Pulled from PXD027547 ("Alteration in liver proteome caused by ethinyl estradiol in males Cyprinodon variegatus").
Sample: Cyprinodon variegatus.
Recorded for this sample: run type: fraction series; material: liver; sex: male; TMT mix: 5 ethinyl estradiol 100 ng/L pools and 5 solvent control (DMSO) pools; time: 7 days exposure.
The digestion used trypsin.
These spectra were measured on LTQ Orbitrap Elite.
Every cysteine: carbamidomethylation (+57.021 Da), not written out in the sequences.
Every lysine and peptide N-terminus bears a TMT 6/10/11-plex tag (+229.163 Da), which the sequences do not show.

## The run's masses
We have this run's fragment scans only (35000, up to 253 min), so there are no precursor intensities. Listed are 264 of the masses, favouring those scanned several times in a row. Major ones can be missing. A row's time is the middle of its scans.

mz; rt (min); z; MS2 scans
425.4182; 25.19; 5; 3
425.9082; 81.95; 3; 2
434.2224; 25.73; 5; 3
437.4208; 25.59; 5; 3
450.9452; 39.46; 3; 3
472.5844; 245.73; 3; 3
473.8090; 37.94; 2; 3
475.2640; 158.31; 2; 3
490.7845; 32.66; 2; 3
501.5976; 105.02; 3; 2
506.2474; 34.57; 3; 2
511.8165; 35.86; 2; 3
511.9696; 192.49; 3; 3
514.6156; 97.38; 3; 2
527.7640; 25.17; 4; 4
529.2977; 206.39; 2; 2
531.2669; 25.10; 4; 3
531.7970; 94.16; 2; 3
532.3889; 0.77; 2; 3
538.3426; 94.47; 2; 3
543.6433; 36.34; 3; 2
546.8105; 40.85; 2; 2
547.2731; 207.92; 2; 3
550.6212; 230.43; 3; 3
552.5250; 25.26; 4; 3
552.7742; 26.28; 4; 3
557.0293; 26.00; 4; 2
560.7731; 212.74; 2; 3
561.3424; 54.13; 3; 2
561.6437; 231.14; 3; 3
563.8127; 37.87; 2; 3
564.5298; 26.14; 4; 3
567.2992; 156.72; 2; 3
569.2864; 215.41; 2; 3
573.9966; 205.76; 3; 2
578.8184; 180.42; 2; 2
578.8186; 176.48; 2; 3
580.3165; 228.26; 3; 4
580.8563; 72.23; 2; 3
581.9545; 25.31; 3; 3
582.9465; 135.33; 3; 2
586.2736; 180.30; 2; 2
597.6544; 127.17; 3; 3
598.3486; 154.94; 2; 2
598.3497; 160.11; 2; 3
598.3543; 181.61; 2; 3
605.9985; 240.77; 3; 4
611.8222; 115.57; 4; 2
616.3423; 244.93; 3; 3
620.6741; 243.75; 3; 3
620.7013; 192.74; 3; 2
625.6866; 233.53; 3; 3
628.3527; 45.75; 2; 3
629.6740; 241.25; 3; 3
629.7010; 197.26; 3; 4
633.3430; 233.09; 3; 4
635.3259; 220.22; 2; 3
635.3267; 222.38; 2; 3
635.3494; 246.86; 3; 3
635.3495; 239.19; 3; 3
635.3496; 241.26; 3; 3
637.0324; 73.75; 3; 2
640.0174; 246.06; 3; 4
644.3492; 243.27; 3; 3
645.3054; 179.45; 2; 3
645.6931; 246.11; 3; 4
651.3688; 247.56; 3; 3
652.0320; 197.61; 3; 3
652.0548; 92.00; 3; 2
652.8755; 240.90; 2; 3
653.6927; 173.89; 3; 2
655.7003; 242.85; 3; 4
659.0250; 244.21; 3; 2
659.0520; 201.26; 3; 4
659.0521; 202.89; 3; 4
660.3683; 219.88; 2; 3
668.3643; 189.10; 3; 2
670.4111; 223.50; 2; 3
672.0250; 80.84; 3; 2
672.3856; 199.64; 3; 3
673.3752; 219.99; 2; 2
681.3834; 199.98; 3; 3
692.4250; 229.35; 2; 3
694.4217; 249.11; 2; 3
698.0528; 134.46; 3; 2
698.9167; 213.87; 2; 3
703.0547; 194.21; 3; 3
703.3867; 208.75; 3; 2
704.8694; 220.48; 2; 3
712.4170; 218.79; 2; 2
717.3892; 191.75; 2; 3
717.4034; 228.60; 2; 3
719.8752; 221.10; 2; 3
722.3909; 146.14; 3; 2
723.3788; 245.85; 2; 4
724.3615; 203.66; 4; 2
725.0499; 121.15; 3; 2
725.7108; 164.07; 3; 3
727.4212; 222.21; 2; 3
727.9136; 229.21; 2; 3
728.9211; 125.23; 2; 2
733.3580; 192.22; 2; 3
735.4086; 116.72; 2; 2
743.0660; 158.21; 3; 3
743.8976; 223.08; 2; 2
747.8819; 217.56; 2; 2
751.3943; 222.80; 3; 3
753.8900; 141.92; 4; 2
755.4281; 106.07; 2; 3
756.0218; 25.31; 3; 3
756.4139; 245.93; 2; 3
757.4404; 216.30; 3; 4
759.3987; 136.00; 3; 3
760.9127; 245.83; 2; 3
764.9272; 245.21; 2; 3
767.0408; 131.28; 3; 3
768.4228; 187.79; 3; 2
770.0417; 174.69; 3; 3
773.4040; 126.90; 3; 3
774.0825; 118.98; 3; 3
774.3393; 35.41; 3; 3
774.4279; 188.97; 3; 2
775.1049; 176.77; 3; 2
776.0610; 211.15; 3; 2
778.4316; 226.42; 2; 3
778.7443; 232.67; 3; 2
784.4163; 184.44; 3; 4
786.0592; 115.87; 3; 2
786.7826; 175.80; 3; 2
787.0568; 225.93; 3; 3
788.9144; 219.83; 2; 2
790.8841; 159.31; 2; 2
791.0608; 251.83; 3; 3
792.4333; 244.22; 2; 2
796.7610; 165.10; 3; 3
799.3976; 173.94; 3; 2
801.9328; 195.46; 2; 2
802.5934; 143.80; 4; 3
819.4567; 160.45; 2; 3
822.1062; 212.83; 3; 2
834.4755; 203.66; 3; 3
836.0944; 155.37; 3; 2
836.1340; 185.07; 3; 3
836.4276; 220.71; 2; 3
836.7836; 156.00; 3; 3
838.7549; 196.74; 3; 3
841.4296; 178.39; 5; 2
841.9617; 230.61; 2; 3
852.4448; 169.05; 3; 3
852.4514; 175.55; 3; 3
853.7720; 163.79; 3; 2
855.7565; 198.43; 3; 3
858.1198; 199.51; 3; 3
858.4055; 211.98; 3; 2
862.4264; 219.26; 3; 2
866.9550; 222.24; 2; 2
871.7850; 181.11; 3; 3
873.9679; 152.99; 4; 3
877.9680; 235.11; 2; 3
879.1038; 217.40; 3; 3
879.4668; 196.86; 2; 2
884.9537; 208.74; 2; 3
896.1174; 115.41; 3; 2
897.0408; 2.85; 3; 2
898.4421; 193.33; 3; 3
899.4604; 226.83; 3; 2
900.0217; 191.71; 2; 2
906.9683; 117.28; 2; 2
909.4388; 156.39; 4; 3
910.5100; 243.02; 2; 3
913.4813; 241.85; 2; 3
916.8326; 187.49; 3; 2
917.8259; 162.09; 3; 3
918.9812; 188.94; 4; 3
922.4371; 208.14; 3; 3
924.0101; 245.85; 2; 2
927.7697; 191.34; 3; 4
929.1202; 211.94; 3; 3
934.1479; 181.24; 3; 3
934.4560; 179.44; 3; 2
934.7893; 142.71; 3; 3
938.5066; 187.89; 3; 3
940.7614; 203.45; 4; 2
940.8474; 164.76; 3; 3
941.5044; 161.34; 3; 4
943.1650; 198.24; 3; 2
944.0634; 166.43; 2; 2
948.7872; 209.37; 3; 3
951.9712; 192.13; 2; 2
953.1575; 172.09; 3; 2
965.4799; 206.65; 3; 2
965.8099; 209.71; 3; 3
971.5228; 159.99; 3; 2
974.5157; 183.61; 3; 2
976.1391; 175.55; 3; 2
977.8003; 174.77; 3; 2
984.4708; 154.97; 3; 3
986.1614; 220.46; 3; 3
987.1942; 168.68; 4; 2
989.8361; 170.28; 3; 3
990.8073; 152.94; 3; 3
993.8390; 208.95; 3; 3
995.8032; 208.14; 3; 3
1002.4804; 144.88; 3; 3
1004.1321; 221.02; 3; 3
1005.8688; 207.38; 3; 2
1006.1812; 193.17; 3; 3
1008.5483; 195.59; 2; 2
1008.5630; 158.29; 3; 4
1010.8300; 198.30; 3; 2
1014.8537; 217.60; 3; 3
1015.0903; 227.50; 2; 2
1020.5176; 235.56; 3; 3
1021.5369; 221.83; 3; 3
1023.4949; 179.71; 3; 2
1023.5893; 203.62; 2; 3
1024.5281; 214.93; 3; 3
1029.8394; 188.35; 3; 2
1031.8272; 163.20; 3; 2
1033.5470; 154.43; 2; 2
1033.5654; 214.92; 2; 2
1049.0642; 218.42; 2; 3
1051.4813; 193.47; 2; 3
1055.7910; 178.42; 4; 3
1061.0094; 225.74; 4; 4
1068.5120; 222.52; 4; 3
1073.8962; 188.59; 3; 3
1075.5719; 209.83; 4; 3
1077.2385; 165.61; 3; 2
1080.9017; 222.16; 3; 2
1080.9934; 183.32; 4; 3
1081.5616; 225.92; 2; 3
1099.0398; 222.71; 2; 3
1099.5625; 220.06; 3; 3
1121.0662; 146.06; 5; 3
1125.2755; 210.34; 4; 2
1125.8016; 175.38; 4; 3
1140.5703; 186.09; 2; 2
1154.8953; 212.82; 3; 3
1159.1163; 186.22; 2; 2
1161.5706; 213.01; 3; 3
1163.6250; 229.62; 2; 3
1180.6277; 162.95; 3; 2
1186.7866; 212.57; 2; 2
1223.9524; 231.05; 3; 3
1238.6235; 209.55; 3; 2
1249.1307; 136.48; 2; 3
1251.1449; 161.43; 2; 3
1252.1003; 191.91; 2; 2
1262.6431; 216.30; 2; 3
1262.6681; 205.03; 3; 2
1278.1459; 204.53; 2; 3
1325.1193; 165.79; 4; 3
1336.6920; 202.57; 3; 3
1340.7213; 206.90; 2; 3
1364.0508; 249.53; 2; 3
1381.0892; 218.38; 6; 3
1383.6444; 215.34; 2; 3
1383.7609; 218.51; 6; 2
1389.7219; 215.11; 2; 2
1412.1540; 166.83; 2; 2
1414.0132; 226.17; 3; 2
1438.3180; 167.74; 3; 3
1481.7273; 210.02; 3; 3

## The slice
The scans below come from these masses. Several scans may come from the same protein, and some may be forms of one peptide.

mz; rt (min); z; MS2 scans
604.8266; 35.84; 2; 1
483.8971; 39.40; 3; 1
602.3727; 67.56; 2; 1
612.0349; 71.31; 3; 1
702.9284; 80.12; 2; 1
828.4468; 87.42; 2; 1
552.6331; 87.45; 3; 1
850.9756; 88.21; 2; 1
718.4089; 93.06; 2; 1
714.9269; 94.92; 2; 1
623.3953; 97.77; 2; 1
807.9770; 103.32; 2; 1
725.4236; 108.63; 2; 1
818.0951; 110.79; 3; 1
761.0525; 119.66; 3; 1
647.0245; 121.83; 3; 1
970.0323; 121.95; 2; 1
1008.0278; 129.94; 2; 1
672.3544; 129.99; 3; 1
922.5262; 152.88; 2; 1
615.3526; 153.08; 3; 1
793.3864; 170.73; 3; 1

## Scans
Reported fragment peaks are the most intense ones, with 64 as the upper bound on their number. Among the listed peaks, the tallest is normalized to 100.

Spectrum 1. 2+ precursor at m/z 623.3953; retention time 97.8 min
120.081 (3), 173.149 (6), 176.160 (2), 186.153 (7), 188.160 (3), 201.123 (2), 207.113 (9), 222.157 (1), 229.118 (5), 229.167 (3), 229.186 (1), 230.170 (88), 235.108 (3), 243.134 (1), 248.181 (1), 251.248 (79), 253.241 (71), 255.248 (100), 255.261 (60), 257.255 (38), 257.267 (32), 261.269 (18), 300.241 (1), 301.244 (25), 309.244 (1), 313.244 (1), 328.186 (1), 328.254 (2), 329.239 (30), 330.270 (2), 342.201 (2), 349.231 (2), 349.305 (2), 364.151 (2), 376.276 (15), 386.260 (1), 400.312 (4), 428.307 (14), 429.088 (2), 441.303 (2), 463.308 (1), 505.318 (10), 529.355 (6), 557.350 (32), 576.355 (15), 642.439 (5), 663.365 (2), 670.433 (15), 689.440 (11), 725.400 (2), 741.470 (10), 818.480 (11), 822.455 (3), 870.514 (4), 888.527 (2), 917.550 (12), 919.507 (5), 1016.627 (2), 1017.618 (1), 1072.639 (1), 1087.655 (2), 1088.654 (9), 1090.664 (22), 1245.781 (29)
Assignment: VVELAEK
Confidence: 99%
Source protein: Aminomethyltransferase (A0A3Q2CTK3)
Interpreted peaks: 230.170 (tag ion), 557.350 (b3), 329.239 (b1), 1245.781 (precursor), 301.244 (a1), 670.433 (b4), 376.276 (y1), 576.355 (y3), 428.307 (b2), 917.550 (y6), 689.440 (y4), 818.480 (y5), 741.470 (b5), 505.318 (y2), 529.355 (a3), 642.439 (a4), 870.514 (b6), 400.312 (a2), 342.201 (internal-VEL)

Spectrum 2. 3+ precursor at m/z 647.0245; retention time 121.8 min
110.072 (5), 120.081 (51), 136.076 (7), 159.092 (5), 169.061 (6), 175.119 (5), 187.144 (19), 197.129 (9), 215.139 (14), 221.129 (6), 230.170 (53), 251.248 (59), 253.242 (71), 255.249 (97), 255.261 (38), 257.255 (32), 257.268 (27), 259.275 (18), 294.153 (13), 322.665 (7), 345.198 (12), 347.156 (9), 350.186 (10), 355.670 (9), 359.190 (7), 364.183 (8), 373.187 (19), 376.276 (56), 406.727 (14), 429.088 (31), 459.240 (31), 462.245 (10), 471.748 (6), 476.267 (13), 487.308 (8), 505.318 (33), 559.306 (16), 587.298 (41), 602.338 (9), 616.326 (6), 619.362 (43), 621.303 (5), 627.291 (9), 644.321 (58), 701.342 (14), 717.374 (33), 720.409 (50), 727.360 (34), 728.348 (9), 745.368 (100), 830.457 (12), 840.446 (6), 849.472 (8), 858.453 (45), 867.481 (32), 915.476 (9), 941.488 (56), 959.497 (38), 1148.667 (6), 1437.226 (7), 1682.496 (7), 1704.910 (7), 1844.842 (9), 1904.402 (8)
Assignment: DNQGTLTLFTNEK
Confidence: 99%
Source protein: Aminomethyltransferase (A0A3Q2CTK3)
Interpreted peaks: 745.368 (b5), 644.321 (b4), 941.488 (b7-H2O), 376.276 (y1), 230.170 (tag ion), 120.081 (immonium F), 720.409 (y4), 858.453 (b6), 619.362 (y3), 587.298 (b3), 959.497 (b7), 727.360 (b5-H2O), 717.374 (a5), 505.318 (y2), 867.481 (y5), 459.240 (b2), 187.144 (internal-TL-CO), 559.306 (a3), 215.139 (internal-TL), 345.198 (b1), 830.457 (a6), 728.348 (b5-NH3), 197.129 (internal-TL-H2O), 602.338 (y3-NH3), 627.291 (b4-NH3), 849.472 (y5-H2O), 487.308 (y2-H2O), 840.446 (b6-H2O), 616.326 (a4)

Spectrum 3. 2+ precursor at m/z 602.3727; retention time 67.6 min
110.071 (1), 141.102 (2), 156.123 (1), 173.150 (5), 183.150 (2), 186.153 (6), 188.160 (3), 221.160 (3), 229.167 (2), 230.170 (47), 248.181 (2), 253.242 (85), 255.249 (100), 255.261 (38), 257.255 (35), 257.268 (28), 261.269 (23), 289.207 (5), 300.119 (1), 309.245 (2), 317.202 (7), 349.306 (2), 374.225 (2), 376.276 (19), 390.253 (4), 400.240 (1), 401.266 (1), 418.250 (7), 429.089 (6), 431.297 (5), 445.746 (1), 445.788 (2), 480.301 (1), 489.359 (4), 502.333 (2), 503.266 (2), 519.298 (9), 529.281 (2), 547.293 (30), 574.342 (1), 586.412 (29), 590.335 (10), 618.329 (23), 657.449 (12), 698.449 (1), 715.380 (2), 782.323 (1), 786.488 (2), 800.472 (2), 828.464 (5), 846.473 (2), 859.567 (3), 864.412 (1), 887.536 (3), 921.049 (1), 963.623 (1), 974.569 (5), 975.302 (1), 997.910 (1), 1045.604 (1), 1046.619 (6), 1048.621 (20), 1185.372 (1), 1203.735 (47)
Assignment: STEAPLK
Confidence: 99%
Source protein: Aminomethyltransferase (A0A3Q2CTK3)
Interpreted peaks: 230.170 (tag ion), 1203.735 (precursor), 547.293 (b3), 586.412 (y3), 618.329 (b4), 376.276 (y1), 657.449 (y4), 590.335 (a4), 519.298 (a3), 317.202 (b1), 418.250 (b2), 289.207 (a1), 828.464 (b6), 489.359 (y2), 390.253 (a2), 887.536 (y6), 529.281 (b3-H2O), 800.472 (a6), 786.488 (y5), 715.380 (b5), 400.240 (b2-H2O)

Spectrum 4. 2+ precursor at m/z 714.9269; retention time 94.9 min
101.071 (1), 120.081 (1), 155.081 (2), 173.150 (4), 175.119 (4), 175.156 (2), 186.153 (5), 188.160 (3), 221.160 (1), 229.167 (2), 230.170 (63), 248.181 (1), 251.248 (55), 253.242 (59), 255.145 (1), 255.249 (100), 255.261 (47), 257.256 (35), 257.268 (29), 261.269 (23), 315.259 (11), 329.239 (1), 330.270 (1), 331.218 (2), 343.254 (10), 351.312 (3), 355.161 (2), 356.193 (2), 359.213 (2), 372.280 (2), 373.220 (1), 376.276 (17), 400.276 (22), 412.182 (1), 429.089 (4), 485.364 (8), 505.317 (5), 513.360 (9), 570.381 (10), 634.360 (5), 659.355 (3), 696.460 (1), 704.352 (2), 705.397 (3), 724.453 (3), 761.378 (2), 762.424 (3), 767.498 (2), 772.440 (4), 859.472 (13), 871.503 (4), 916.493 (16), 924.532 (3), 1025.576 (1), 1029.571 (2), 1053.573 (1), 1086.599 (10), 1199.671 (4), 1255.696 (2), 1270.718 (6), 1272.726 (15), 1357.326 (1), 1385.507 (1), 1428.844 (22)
Assignment: LGLGPGAEEK
Confidence: 99%
Source protein: Regulator of chromosome condensation 1 (A0A3Q2EF78)
Interpreted peaks: 230.170 (tag ion), 1428.844 (precursor), 400.276 (b2), 376.276 (y1), 916.493 (y7), 859.472 (y6), 315.259 (a1), 1086.599 (y9), 570.381 (b4), 343.254 (b1), 513.360 (b3), 485.364 (a3), 634.360 (y3), 505.317 (y2), 762.424 (y5), 924.532 (b8), 724.453 (b6), 705.397 (y4), 1029.571 (y8), 355.161 (internal-PGAE), 372.280 (a2), 1025.576 (a9), 1053.573 (b9), 696.460 (a6)
Probably co-isolated: ETQALVLAPTR, 2+, precursor 714.42. Ions: 175.119 (y1), 373.220 (y3), 659.355 (b4), 772.440 (b5), 871.503 (b6)

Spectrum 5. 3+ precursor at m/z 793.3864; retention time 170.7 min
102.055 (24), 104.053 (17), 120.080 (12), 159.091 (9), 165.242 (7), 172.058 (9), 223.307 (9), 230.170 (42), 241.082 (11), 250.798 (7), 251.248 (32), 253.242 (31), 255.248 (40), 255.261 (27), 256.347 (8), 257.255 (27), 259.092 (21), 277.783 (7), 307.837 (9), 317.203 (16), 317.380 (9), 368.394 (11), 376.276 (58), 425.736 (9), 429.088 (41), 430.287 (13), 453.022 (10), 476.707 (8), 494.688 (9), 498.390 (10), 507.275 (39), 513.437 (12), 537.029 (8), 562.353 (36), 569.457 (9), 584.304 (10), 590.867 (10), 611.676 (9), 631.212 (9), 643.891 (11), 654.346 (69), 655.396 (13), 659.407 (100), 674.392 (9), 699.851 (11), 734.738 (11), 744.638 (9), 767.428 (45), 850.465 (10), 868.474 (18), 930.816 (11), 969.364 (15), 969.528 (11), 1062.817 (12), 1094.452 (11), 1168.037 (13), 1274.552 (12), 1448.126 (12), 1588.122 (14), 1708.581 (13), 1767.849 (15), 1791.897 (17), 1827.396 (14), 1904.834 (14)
Assignment: YNFLTEEEMMSDPWK
Confidence: 99%
Source protein: Acyl-coenzyme A oxidase (A0A3Q2GIA7)
Interpreted peaks: 659.407 (y3), 654.346 (b3), 376.276 (y1), 767.428 (b4), 230.170 (tag ion), 507.275 (b2), 562.353 (y2), 102.055 (immonium E), 868.474 (b5), 104.053 (immonium M), 120.080 (immonium F), 850.465 (b5-H2O), 159.091 (immonium W)

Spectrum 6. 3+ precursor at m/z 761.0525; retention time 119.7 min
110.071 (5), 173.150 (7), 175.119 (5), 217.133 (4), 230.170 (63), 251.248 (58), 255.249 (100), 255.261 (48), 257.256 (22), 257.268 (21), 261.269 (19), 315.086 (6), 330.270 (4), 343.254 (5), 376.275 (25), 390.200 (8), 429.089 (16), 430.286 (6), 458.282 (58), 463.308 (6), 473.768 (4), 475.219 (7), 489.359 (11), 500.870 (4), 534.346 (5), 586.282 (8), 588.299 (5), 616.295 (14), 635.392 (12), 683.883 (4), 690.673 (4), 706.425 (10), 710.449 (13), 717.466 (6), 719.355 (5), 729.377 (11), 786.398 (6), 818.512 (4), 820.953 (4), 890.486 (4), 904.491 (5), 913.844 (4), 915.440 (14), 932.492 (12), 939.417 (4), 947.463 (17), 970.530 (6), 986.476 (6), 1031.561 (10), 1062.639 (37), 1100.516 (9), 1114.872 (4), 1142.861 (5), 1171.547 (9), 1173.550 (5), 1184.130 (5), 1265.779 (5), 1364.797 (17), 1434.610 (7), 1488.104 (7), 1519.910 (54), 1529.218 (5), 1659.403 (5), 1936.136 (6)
Assignment: CPEIGEANAMCIATASK
Confidence: 99%
Source protein: pyridoxal 5'-phosphate synthase (A0A3Q2E5P9)
Interpreted peaks: 230.170 (tag ion), 376.275 (y1), 915.440 (b6), 616.295 (b3), 635.392 (y4), 729.377 (b4), 706.425 (y5), 1100.516 (b8), 1171.547 (b9), 390.200 (b1), 463.308 (y2), 986.476 (b7), 786.398 (b5), 534.346 (y3), 588.299 (a3)

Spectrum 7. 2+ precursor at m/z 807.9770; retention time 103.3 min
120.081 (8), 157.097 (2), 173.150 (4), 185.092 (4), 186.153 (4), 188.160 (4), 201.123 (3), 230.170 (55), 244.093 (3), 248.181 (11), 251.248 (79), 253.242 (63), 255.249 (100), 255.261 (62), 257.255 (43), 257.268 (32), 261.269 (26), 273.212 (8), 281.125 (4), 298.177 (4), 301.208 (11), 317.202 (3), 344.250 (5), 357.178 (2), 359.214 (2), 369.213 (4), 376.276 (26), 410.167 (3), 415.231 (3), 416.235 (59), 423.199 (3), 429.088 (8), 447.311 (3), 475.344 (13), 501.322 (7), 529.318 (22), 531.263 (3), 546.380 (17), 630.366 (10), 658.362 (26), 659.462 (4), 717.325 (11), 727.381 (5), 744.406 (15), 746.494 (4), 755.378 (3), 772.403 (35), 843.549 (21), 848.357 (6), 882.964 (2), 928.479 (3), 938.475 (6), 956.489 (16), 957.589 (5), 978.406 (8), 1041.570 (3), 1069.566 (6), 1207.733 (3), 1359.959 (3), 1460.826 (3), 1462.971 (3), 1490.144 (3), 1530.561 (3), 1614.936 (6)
Assignment: ADIENPSIAVK
Confidence: 99%
Source protein: Pyridoxal kinase (A0A3Q2EAE0)
Interpreted peaks: 416.235 (b2), 230.170 (tag ion), 772.403 (b5), 376.276 (y1), 658.362 (b4), 529.318 (b3), 843.549 (y6), 546.380 (y3), 956.489 (b7), 744.406 (a5), 475.344 (y2), 301.208 (b1), 630.366 (a4), 273.212 (a1), 501.322 (a3), 1614.936 (precursor), 1069.566 (b8), 938.475 (b7-H2O), 957.589 (y7), 659.462 (y4), 369.213 (internal-PSIA), 746.494 (y5), 298.177 (internal-PSI), 1041.570 (a8), 755.378 (b5-NH3), 357.178 (internal-IEN)

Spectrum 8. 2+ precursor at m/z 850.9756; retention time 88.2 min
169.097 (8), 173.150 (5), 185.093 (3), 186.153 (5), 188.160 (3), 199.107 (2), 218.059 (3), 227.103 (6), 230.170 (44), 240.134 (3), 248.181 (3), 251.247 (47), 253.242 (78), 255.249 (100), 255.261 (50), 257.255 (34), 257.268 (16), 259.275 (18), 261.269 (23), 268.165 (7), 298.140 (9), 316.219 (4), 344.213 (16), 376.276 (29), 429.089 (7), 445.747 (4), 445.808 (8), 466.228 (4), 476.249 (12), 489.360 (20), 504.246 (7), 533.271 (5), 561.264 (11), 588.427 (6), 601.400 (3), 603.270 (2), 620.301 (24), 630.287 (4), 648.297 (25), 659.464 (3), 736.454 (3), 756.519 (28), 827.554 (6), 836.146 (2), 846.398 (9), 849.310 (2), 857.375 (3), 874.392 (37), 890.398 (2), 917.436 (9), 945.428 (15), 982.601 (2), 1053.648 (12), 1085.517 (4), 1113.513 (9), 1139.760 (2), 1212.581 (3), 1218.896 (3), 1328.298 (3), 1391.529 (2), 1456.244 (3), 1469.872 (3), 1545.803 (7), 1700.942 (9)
Assignment: NCGSPEAPAVLK
Confidence: 99%
Source protein: Ganglioside GM2 activator (A0A3Q2DX92)
Interpreted peaks: 230.170 (tag ion), 874.392 (b6), 376.276 (y1), 756.519 (y5), 648.297 (b4), 620.301 (a4), 489.360 (y2), 344.213 (b1), 945.428 (b7), 476.249 (a2), 1053.648 (y8), 561.264 (b3), 846.398 (a6), 1700.942 (precursor), 298.140 (internal-PEA), 1113.513 (b9), 917.436 (a7), 268.165 (internal-PAV), 504.246 (b2), 827.554 (y6), 588.427 (y3), 533.271 (a3), 316.219 (a1), 466.228 (internal-PEAPA), 1085.517 (a9), 630.287 (b4-H2O), 659.464 (y4), 1212.581 (b10), 240.134 (internal-APA)

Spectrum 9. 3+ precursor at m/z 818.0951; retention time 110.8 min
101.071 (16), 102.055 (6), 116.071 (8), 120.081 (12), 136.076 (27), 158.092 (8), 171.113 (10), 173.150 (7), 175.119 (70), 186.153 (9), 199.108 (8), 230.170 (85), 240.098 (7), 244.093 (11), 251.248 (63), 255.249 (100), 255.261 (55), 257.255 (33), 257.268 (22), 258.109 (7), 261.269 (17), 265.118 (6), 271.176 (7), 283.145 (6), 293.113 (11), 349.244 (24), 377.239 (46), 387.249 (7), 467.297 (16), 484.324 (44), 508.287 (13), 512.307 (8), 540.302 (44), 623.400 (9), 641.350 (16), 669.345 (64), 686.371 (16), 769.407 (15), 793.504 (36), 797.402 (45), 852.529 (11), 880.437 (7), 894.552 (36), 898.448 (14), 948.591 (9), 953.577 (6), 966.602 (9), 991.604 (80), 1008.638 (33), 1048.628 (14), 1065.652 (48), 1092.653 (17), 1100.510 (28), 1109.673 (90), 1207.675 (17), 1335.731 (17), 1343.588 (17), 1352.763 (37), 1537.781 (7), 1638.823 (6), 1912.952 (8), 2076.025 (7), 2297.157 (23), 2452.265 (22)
Assignment: FYEQTSDQDTPTGLRPVLR
Confidence: 99%
Source protein: Acyl-coenzyme A oxidase (A0A3Q2GIA7)
Interpreted peaks: 1109.673 (y10), 230.170 (tag ion), 991.604 (y9-NH3), 175.119 (y1), 669.345 (b3), 377.239 (b1), 797.402 (b4), 484.324 (y4), 540.302 (b2), 1352.763 (y12), 894.552 (y8-NH3), 793.504 (y7-NH3), 1008.638 (y9), 1100.510 (b7), 136.076 (immonium Y), 349.244 (a1), 2452.265 (precursor), 1207.675 (y11-NH3), 1343.588 (b9), 1335.731 (y12-NH3), 1092.653 (y10-NH3), 101.071 (immonium Q), 467.297 (y4-NH3), 641.350 (a3), 769.407 (y14-NH3(2+)), 898.448 (b5), 120.081 (immonium F), 293.113 (internal-YE), 244.093 (internal-DQ), 171.113 (internal-GL), 623.400 (y5-NH3), 512.307 (a2), 158.092 (y1-NH3), 199.108 (internal-TP), 880.437 (b5-H2O), 271.176 (y2-NH3), 2076.025 (y18), 258.109 (internal-EQ), 240.098 (internal-EQ-H2O), 102.055 (immonium E), 265.118 (internal-YE-CO)

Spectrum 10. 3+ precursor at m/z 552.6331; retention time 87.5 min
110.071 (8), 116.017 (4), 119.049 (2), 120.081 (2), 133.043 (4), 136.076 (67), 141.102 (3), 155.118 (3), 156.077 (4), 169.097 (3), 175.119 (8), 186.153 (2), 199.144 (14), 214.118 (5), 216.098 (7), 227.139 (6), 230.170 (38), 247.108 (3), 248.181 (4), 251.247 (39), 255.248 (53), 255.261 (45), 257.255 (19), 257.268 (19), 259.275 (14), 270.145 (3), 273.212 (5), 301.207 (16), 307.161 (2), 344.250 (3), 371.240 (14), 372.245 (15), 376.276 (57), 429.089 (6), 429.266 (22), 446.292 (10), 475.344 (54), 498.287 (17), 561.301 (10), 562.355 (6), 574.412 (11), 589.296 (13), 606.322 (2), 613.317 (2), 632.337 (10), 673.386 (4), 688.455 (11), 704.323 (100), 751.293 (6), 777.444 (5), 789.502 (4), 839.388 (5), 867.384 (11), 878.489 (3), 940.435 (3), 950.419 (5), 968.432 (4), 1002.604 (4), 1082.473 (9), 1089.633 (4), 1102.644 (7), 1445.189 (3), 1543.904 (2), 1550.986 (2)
Assignment: AAGCDYTNVVK
Confidence: 99%
Source protein: 2-iminobutanoate/2-iminopropanoate deaminase (A0A3Q2DJZ4)
Interpreted peaks: 704.323 (b5), 136.076 (immonium Y), 376.276 (y1), 475.344 (y2), 230.170 (tag ion), 429.266 (b3), 301.207 (b1), 372.245 (b2), 199.144 (internal-VV), 589.296 (b4), 867.384 (b6), 574.412 (y3), 688.455 (y4), 561.301 (a4), 1082.473 (b8), 216.098 (internal-TN), 839.388 (a6), 273.212 (a1), 214.118 (internal-NV), 950.419 (b7-H2O), 968.432 (b7), 789.502 (y5), 133.043 (immonium C(cam)), 344.250 (a2), 940.435 (a7)

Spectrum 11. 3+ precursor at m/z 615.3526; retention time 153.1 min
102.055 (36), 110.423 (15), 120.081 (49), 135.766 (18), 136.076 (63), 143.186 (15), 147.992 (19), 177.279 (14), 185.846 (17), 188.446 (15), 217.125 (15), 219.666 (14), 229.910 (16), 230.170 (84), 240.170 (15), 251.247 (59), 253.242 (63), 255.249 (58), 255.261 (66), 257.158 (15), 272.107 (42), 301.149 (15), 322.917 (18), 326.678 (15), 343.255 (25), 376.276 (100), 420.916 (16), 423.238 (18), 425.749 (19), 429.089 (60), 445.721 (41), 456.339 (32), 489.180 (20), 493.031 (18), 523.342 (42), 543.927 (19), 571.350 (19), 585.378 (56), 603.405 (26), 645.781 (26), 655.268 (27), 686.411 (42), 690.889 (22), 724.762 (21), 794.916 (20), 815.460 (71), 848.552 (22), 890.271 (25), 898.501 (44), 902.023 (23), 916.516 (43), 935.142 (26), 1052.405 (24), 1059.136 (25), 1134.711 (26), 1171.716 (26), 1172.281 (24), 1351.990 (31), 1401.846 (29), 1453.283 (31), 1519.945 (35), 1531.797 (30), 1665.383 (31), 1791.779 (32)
Assignment: LIETETIEYFK
Confidence: 99%
Source protein: Lanosterol 14-alpha demethylase (A0A3Q2E4G2)
Interpreted peaks: 376.276 (y1), 230.170 (tag ion), 815.460 (b5), 136.076 (immonium Y), 585.378 (b3), 120.081 (immonium F), 898.501 (b6-H2O), 916.516 (b6), 686.411 (y3), 523.342 (y2), 102.055 (immonium E), 456.339 (b2), 343.255 (b1)

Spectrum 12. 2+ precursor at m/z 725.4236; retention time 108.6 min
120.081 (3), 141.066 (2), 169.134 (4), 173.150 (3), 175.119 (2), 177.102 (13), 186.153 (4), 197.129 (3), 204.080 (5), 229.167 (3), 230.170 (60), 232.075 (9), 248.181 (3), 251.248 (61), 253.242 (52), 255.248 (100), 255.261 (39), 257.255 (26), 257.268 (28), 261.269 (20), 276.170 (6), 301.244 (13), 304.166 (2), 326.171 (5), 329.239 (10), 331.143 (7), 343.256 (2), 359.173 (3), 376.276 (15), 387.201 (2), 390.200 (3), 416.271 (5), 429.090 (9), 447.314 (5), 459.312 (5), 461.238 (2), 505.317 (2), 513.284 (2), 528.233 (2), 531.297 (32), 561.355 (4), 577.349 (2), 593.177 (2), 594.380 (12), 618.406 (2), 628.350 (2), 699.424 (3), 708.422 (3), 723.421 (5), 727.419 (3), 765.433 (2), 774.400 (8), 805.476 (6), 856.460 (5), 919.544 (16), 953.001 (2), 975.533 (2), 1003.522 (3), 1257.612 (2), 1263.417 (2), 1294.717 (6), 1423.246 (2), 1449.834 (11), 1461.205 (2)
Assignment: VSDPVEFAK
Confidence: 99%
Source protein: Si:ch211-156b7.4 (A0A3Q2EFX4)
Interpreted peaks: 230.170 (tag ion), 531.297 (b3), 919.544 (y6), 376.276 (y1), 301.244 (a1), 594.380 (y3), 1449.834 (precursor), 329.239 (b1), 447.314 (y2), 723.421 (y4), 856.460 (b6), 416.271 (b2), 326.171 (internal-PVE), 699.424 (a5), 727.419 (b5), 1003.522 (b7), 120.081 (immonium F), 628.350 (b4), 577.349 (y3-NH3), 513.284 (b3-H2O), 975.533 (a7)

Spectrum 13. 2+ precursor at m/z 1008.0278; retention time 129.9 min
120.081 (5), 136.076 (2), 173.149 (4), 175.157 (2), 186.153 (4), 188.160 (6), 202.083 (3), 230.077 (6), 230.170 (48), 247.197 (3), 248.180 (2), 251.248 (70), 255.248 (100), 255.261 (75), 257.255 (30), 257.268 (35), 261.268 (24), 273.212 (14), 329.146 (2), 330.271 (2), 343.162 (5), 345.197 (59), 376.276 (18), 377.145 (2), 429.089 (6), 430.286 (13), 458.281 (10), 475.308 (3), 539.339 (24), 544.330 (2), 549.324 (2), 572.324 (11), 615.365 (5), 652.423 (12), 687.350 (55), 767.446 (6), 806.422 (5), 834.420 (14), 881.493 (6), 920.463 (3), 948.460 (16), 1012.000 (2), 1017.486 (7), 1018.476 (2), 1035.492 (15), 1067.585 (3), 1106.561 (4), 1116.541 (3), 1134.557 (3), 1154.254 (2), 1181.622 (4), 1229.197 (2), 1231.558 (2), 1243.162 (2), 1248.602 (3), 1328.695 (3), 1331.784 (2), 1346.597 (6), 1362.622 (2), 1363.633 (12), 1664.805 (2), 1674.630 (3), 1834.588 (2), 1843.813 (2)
Assignment: DINDFNSVNDIYK
Confidence: 99%
Source protein: 2-iminobutanoate/2-iminopropanoate deaminase (A0A3Q2DJZ4)
Interpreted peaks: 345.197 (b1), 687.350 (b4), 230.170 (tag ion), 539.339 (y2), 376.276 (y1), 948.460 (b6), 1035.492 (b7), 834.420 (b5), 430.286 (a2), 652.423 (y3), 1363.633 (b10), 572.324 (b3), 458.281 (b2), 1017.486 (b7-H2O), 767.446 (y4), 881.493 (y5), 1346.597 (b10-NH3), 806.422 (a5), 120.081 (immonium F), 343.162 (internal-IND), 1106.561 (a8), 1248.602 (b9), 1067.585 (y7), 920.463 (a6), 1328.695 (y9), 1134.557 (b8), 1116.541 (b8-H2O), 377.145 (internal-NDF), 544.330 (a3), 1018.476 (b7-NH3), 136.076 (immonium Y), 329.146 (internal-VND)

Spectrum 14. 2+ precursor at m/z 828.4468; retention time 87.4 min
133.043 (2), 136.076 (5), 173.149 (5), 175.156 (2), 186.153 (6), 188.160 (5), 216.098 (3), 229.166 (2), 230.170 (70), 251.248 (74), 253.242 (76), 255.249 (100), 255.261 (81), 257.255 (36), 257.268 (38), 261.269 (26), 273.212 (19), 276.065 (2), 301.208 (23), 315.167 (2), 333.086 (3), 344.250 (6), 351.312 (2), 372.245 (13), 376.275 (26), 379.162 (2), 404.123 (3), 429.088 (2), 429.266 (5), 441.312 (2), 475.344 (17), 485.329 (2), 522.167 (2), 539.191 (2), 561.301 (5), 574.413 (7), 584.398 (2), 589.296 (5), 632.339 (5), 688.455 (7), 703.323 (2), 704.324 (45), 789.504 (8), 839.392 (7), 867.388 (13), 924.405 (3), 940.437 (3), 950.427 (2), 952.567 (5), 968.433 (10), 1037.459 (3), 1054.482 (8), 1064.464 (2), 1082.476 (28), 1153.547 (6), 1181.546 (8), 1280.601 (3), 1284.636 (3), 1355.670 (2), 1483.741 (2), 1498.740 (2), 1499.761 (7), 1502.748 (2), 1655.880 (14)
Same neutral mass as scan 10, in a different charge state and at about the same time. The peaks in common include scan 10's b6, b7, b8, y1, y2, y3, y4 and y5.
Assignment: AAGCDYTNVVK
Confidence: 99%
Source protein: 2-iminobutanoate/2-iminopropanoate deaminase (A0A3Q2DJZ4)
Interpreted peaks: 230.170 (tag ion), 704.324 (b5), 1082.476 (b8), 376.275 (y1), 301.208 (b1), 273.212 (a1), 475.344 (y2), 1655.880 (precursor), 867.388 (b6), 372.245 (b2), 968.433 (b7), 789.504 (y5), 1054.482 (a8), 1181.546 (b9), 839.392 (a6), 688.455 (y4), 574.413 (y3), 1153.547 (a9), 344.250 (a2), 429.266 (b3), 136.076 (immonium Y), 589.296 (b4), 561.301 (a4), 952.567 (y6), 1284.636 (y9), 404.123 (internal-AGCD), 940.437 (a7), 333.086 (internal-GCD), 950.427 (b7-H2O), 1064.464 (b8-H2O), 133.043 (immonium C(cam)), 379.162 (internal-YTN), 315.167 (internal-TNV)

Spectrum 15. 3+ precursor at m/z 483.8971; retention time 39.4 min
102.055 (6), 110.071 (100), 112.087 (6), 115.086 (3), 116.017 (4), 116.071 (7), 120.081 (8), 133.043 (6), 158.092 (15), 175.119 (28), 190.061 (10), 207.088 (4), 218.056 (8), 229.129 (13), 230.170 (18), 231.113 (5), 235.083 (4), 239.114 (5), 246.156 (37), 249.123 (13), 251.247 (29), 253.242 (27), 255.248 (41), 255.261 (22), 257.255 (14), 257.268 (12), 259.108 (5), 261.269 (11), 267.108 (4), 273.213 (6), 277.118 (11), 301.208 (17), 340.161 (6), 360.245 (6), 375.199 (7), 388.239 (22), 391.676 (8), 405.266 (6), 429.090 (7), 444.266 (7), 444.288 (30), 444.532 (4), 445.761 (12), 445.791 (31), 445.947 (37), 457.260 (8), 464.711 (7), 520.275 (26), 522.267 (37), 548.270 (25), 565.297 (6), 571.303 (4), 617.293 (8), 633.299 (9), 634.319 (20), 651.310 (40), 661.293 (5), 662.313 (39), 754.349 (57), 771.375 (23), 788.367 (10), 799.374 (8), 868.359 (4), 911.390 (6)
Assignment: ASCNHEFEAR
Confidence: 99%
Source protein: Acyl-coenzyme A oxidase (A0A3Q2GIA7)
Interpreted peaks: 110.071 (immonium H), 651.310 (y5), 662.313 (b4), 246.156 (y2), 522.267 (y4), 175.119 (y1), 520.275 (a3), 548.270 (b3), 771.375 (a5), 388.239 (b2), 634.319 (a4), 230.170 (tag ion), 301.208 (b1), 158.092 (y1-NH3), 249.123 (internal-EF-CO), 229.129 (y2-NH3), 277.118 (internal-EF), 788.367 (y6), 633.299 (y5-H2O), 391.676 (b5-NH3(2+)), 799.374 (b5), 120.081 (immonium F), 375.199 (y3), 464.711 (b6(2+)), 133.043 (immonium C(cam)), 273.213 (a1), 911.390 (b6-NH3), 112.087 (immonium R-NH3), 360.245 (a2), 102.055 (immonium E), 239.114 (internal-HE-CO), 259.108 (internal-EF-H2O), 267.108 (internal-HE)

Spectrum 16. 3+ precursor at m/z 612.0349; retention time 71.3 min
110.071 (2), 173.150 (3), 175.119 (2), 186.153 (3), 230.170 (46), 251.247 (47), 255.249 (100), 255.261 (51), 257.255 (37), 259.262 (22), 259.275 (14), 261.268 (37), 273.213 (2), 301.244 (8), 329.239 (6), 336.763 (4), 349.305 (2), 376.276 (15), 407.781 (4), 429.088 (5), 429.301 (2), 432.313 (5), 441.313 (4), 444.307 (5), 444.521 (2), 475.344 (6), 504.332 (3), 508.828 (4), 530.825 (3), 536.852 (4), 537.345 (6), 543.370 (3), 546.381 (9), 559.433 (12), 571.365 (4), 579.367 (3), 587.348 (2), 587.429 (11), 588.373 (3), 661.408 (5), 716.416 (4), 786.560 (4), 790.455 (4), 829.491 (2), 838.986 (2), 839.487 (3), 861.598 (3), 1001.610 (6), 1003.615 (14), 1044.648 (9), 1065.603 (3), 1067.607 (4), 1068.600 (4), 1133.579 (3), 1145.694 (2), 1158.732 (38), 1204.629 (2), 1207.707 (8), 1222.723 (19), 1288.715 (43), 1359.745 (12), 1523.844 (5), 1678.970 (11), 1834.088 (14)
Assignment: KINTEEDAVK
Confidence: 99%
Source protein: Pyridoxal kinase (A0A3Q2EAE0)
Interpreted peaks: 230.170 (tag ion), 1288.715 (b7), 376.276 (y1), 1834.088 (precursor), 1359.745 (b8), 559.433 (a1), 587.429 (b1), 546.381 (y3), 1044.648 (b5), 475.344 (y2), 661.408 (y4), 407.781 (b3(2+)), 786.560 (a3), 790.455 (y5), 587.348 (b6(2+))

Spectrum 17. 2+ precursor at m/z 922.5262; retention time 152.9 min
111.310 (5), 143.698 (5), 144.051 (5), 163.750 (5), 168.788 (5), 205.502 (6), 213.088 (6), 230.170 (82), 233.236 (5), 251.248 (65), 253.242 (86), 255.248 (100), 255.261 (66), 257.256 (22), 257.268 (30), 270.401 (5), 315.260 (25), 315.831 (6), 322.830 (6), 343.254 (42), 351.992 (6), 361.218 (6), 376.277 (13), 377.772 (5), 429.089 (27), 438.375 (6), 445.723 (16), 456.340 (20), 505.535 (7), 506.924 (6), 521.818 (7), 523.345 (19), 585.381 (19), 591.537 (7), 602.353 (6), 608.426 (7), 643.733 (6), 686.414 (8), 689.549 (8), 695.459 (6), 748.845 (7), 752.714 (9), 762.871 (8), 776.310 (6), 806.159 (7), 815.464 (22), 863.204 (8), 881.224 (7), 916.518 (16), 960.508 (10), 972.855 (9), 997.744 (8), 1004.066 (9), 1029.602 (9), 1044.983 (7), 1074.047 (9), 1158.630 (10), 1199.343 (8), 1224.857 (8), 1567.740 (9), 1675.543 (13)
Same neutral mass as scan 11, at another charge and at about the same time. Recurring here: scan 11's b1, b2, b3, b5, b6, y1, y2 and y3.
Assignment: LIETETIEYFK
Confidence: 99%
Source protein: Lanosterol 14-alpha demethylase (A0A3Q2E4G2)
Interpreted peaks: 230.170 (tag ion), 343.254 (b1), 315.260 (a1), 815.464 (b5), 456.340 (b2), 585.381 (b3), 523.345 (y2), 916.518 (b6), 376.277 (y1), 1158.630 (b8), 1029.602 (b7), 686.414 (y3)

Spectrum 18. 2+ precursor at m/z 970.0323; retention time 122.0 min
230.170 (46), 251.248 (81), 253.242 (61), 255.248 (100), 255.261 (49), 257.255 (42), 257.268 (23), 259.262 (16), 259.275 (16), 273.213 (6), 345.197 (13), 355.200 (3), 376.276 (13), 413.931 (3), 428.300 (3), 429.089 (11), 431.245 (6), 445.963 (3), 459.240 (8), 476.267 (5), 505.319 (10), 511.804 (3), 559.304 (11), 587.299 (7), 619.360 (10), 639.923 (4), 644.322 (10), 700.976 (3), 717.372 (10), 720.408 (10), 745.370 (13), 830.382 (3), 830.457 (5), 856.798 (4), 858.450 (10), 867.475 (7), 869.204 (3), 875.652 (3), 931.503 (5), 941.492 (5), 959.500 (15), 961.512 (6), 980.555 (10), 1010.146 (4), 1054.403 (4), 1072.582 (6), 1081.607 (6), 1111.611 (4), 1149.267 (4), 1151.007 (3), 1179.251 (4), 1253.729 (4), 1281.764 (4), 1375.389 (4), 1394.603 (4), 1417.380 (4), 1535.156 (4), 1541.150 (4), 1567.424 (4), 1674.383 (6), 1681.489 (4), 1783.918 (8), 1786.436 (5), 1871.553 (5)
Same neutral mass as scan 2, at another charge and at about the same time. Recurring here: scan 2's b5, b6, b7, y1, y2, y3, y4 and y5.
Assignment: DNQGTLTLFTNEK
Confidence: 99%
Source protein: Aminomethyltransferase (A0A3Q2CTK3)
Interpreted peaks: 230.170 (tag ion), 959.500 (b7), 745.370 (b5), 376.276 (y1), 345.197 (b1), 559.304 (a3), 619.360 (y3), 717.372 (a5), 644.322 (b4), 505.319 (y2), 858.450 (b6), 980.555 (y6), 720.408 (y4), 459.240 (b2), 867.475 (y5), 587.299 (b3), 1072.582 (b8), 961.512 (precursor-NH3(2+)), 431.245 (a2), 1081.607 (y7), 941.492 (b7-H2O), 931.503 (a7), 830.457 (a6)

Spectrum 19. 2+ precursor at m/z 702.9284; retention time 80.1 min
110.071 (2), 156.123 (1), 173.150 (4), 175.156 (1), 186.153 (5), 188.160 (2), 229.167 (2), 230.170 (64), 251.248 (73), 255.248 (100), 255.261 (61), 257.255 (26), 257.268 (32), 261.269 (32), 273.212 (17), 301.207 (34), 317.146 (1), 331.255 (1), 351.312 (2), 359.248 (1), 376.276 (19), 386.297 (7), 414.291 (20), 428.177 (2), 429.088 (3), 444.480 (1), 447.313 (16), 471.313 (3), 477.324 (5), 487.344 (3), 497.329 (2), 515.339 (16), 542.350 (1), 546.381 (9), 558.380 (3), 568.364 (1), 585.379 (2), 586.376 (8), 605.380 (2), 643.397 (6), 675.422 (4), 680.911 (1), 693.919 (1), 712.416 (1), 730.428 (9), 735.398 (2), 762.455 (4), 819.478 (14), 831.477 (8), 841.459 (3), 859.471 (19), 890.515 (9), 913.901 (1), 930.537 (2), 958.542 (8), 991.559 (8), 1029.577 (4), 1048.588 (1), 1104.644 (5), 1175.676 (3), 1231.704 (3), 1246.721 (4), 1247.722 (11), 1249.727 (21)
Assignment: ALTAGSEVAK
Confidence: 99%
Source protein: NADH dehydrogenase [ubiquinone] 1 alpha subcomplex subunit 7 (A0A3Q2EG65)
Interpreted peaks: 230.170 (tag ion), 301.207 (b1), 414.291 (b2), 376.276 (y1), 859.471 (b7), 273.212 (a1), 515.339 (b3), 447.313 (y2), 819.478 (y6), 730.428 (b6), 890.515 (y7), 546.381 (y3), 586.376 (b4), 991.559 (y8), 958.542 (b8), 831.477 (a7), 386.297 (a2), 643.397 (b5), 1104.644 (y9), 1029.577 (b9), 762.455 (y5), 675.422 (y4), 558.380 (a4), 487.344 (a3), 841.459 (b7-H2O), 497.329 (b3-H2O), 317.146 (internal-TAGS), 712.416 (b6-H2O), 693.919 (precursor-H2O(2+)), 568.364 (b4-H2O), 359.248 (y1-NH3)

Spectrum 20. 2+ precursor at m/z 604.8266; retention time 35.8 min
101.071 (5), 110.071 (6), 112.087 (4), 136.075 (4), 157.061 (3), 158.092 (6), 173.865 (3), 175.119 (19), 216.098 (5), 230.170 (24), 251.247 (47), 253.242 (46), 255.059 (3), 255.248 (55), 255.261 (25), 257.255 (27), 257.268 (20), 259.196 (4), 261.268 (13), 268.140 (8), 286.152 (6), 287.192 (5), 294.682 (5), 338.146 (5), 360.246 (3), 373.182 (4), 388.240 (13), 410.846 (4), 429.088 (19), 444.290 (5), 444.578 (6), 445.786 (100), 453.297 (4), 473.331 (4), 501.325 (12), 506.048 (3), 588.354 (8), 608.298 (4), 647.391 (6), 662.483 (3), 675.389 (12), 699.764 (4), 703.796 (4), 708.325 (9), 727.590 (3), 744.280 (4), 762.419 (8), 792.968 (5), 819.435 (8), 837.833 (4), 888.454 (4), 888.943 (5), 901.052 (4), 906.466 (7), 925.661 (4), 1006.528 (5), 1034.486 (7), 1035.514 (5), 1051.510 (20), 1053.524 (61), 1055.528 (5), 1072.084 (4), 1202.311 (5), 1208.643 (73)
Assignment: GTISSSGSQR
Confidence: 99%
Source protein: Acyl-coenzyme A oxidase (A0A3Q2GIA7)
Interpreted peaks: 1208.643 (precursor), 230.170 (tag ion), 175.119 (y1), 388.240 (b2), 675.389 (b5), 501.325 (b3), 708.325 (y7), 588.354 (b4), 762.419 (b6), 819.435 (b7), 906.466 (b8), 286.152 (y2-NH3), 158.092 (y1-NH3), 647.391 (a5), 287.192 (b1), 101.071 (immonium Q), 373.182 (y3-NH3), 259.196 (a1), 112.087 (immonium R-NH3), 888.454 (b8-H2O), 473.331 (a3), 360.246 (a2)

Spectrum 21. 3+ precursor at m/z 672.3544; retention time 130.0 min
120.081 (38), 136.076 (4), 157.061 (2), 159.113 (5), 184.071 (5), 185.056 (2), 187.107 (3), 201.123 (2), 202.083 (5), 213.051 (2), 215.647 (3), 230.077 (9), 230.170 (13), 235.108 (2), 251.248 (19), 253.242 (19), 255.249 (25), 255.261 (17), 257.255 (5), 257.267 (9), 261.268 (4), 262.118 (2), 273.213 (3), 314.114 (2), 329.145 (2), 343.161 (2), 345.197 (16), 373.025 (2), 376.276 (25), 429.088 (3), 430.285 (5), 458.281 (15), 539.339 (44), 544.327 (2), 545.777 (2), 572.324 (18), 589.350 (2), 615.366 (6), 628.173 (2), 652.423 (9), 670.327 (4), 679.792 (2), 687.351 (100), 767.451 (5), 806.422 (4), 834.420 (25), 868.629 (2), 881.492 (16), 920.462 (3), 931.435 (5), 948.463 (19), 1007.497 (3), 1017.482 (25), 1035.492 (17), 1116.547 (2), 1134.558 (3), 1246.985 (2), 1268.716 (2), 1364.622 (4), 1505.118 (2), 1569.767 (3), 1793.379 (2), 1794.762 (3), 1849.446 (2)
Same neutral mass as scan 13, in a different charge state and at about the same time. Recurring here: that scan's b6, b7, b8, y1, y2, y3, y4 and y5.
Assignment: DINDFNSVNDIYK
Confidence: 99%
Source protein: 2-iminobutanoate/2-iminopropanoate deaminase (A0A3Q2DJZ4)
Interpreted peaks: 687.351 (b4), 539.339 (y2), 120.081 (immonium F), 376.276 (y1), 834.420 (b5), 1017.482 (b7-H2O), 948.463 (b6), 572.324 (b3), 1035.492 (b7), 881.492 (y5), 345.197 (b1), 458.281 (b2), 230.170 (tag ion), 652.423 (y3), 230.077 (internal-ND), 767.451 (y4), 159.113 (internal-SV-CO), 202.083 (internal-NS), 931.435 (b6-NH3), 184.071 (internal-NS-H2O), 430.285 (a2), 136.076 (immonium Y), 806.422 (a5), 670.327 (b4-NH3), 1134.558 (b8), 920.462 (a6), 1007.497 (a7), 187.107 (internal-SV), 329.145 (internal-VND), 343.161 (internal-IND), 262.118 (internal-FN), 1116.547 (b8-H2O), 544.327 (a3)

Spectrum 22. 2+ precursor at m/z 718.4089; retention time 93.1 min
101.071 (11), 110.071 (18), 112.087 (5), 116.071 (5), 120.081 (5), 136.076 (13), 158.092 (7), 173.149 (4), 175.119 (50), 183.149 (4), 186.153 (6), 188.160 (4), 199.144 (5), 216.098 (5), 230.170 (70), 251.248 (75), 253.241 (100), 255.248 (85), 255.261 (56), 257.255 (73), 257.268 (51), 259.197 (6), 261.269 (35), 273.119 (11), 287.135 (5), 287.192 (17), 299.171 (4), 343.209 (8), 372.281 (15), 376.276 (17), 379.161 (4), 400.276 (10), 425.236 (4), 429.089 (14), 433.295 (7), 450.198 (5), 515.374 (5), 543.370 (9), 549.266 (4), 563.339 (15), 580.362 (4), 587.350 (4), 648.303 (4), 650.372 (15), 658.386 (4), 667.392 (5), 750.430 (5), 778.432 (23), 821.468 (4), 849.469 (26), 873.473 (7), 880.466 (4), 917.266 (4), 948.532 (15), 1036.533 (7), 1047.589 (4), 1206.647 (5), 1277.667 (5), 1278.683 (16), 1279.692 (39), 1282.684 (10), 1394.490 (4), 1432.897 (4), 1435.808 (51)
Assignment: GIYSQAVVVDR
Confidence: 99%
Source protein: 2-iminobutanoate/2-iminopropanoate deaminase (A0A3Q2DJZ4)
Interpreted peaks: 230.170 (tag ion), 1435.808 (precursor), 175.119 (y1), 849.469 (b6), 778.432 (b5), 287.192 (b1), 650.372 (b4), 948.532 (b7), 563.339 (b3), 372.281 (a2), 136.076 (immonium Y), 101.071 (immonium Q), 273.119 (y2-NH3), 400.276 (b2), 158.092 (y1-NH3), 873.473 (y8), 1036.533 (y9), 259.197 (a1), 287.135 (internal-SQA), 112.087 (immonium R-NH3), 450.198 (internal-YSQA), 750.430 (a5), 379.161 (internal-YSQ), 299.171 (internal-QAV), 587.350 (y5), 1047.589 (b8), 658.386 (y6), 821.468 (a6)

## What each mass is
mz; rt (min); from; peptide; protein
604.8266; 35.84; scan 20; GTISSSGSQR; Acyl-coenzyme A oxidase (A0A3Q2GIA7)
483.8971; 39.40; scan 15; ASCNHEFEAR; Acyl-coenzyme A oxidase (A0A3Q2GIA7)
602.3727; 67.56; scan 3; STEAPLK; Aminomethyltransferase (A0A3Q2CTK3)
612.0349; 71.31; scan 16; KINTEEDAVK; Pyridoxal kinase (A0A3Q2EAE0)
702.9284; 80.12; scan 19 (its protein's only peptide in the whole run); ALTAGSEVAK; NADH dehydrogenase [ubiquinone] 1 alpha subcomplex subunit 7 (A0A3Q2EG65) (rests on one peptide)
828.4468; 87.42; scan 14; AAGCDYTNVVK; 2-iminobutanoate/2-iminopropanoate deaminase (A0A3Q2DJZ4)
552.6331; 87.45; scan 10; AAGCDYTNVVK; 2-iminobutanoate/2-iminopropanoate deaminase (A0A3Q2DJZ4)
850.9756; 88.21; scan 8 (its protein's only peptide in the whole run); NCGSPEAPAVLK; Ganglioside GM2 activator (A0A3Q2DX92) (rests on one peptide)
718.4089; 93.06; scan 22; GIYSQAVVVDR; 2-iminobutanoate/2-iminopropanoate deaminase (A0A3Q2DJZ4)
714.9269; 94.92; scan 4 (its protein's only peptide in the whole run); LGLGPGAEEK; Regulator of chromosome condensation 1 (A0A3Q2EF78) (rests on one peptide)
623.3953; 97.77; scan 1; VVELAEK; Aminomethyltransferase (A0A3Q2CTK3)
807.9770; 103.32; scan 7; ADIENPSIAVK; Pyridoxal kinase (A0A3Q2EAE0)
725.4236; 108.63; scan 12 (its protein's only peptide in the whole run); VSDPVEFAK; Si:ch211-156b7.4 (A0A3Q2EFX4) (rests on one peptide)
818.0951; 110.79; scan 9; FYEQTSDQDTPTGLRPVLR; Acyl-coenzyme A oxidase (A0A3Q2GIA7)
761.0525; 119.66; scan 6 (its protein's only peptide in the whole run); CPEIGEANAMCIATASK; pyridoxal 5'-phosphate synthase (A0A3Q2E5P9) (rests on one peptide)
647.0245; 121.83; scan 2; DNQGTLTLFTNEK; Aminomethyltransferase (A0A3Q2CTK3)
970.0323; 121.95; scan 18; DNQGTLTLFTNEK; Aminomethyltransferase (A0A3Q2CTK3)
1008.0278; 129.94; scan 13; DINDFNSVNDIYK; 2-iminobutanoate/2-iminopropanoate deaminase (A0A3Q2DJZ4)
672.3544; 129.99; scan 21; DINDFNSVNDIYK; 2-iminobutanoate/2-iminopropanoate deaminase (A0A3Q2DJZ4)
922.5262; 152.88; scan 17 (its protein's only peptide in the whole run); LIETETIEYFK; Lanosterol 14-alpha demethylase (A0A3Q2E4G2) (rests on one peptide)
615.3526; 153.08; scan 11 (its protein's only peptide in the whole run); LIETETIEYFK; Lanosterol 14-alpha demethylase (A0A3Q2E4G2) (rests on one peptide)
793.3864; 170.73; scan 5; YNFLTEEEMMSDPWK; Acyl-coenzyme A oxidase (A0A3Q2GIA7)

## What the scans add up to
- Scans 1, 2, 3 and 18: 3 peptides of Aminomethyltransferase (A0A3Q2CTK3). These scans cover residues 38-44, 121-133 and 250-256 of its 412 residues.
- Scans 5, 9, 15 and 20: 4 peptides of Acyl-coenzyme A oxidase (A0A3Q2GIA7). These scans cover residues 50-64, 92-101, 500-509 and 533-551 of its 643 residues.
- Scans 7 and 16: 2 peptides of Pyridoxal kinase (A0A3Q2EAE0). These scans cover residues 155-164 and 292-302 of its 314 residues.
- Scans 10, 13, 14, 21 and 22: 3 peptides of 2-iminobutanoate/2-iminopropanoate deaminase (A0A3Q2DJZ4). These scans cover residues 19-29, 68-78 and 85-97 of its 135 residues.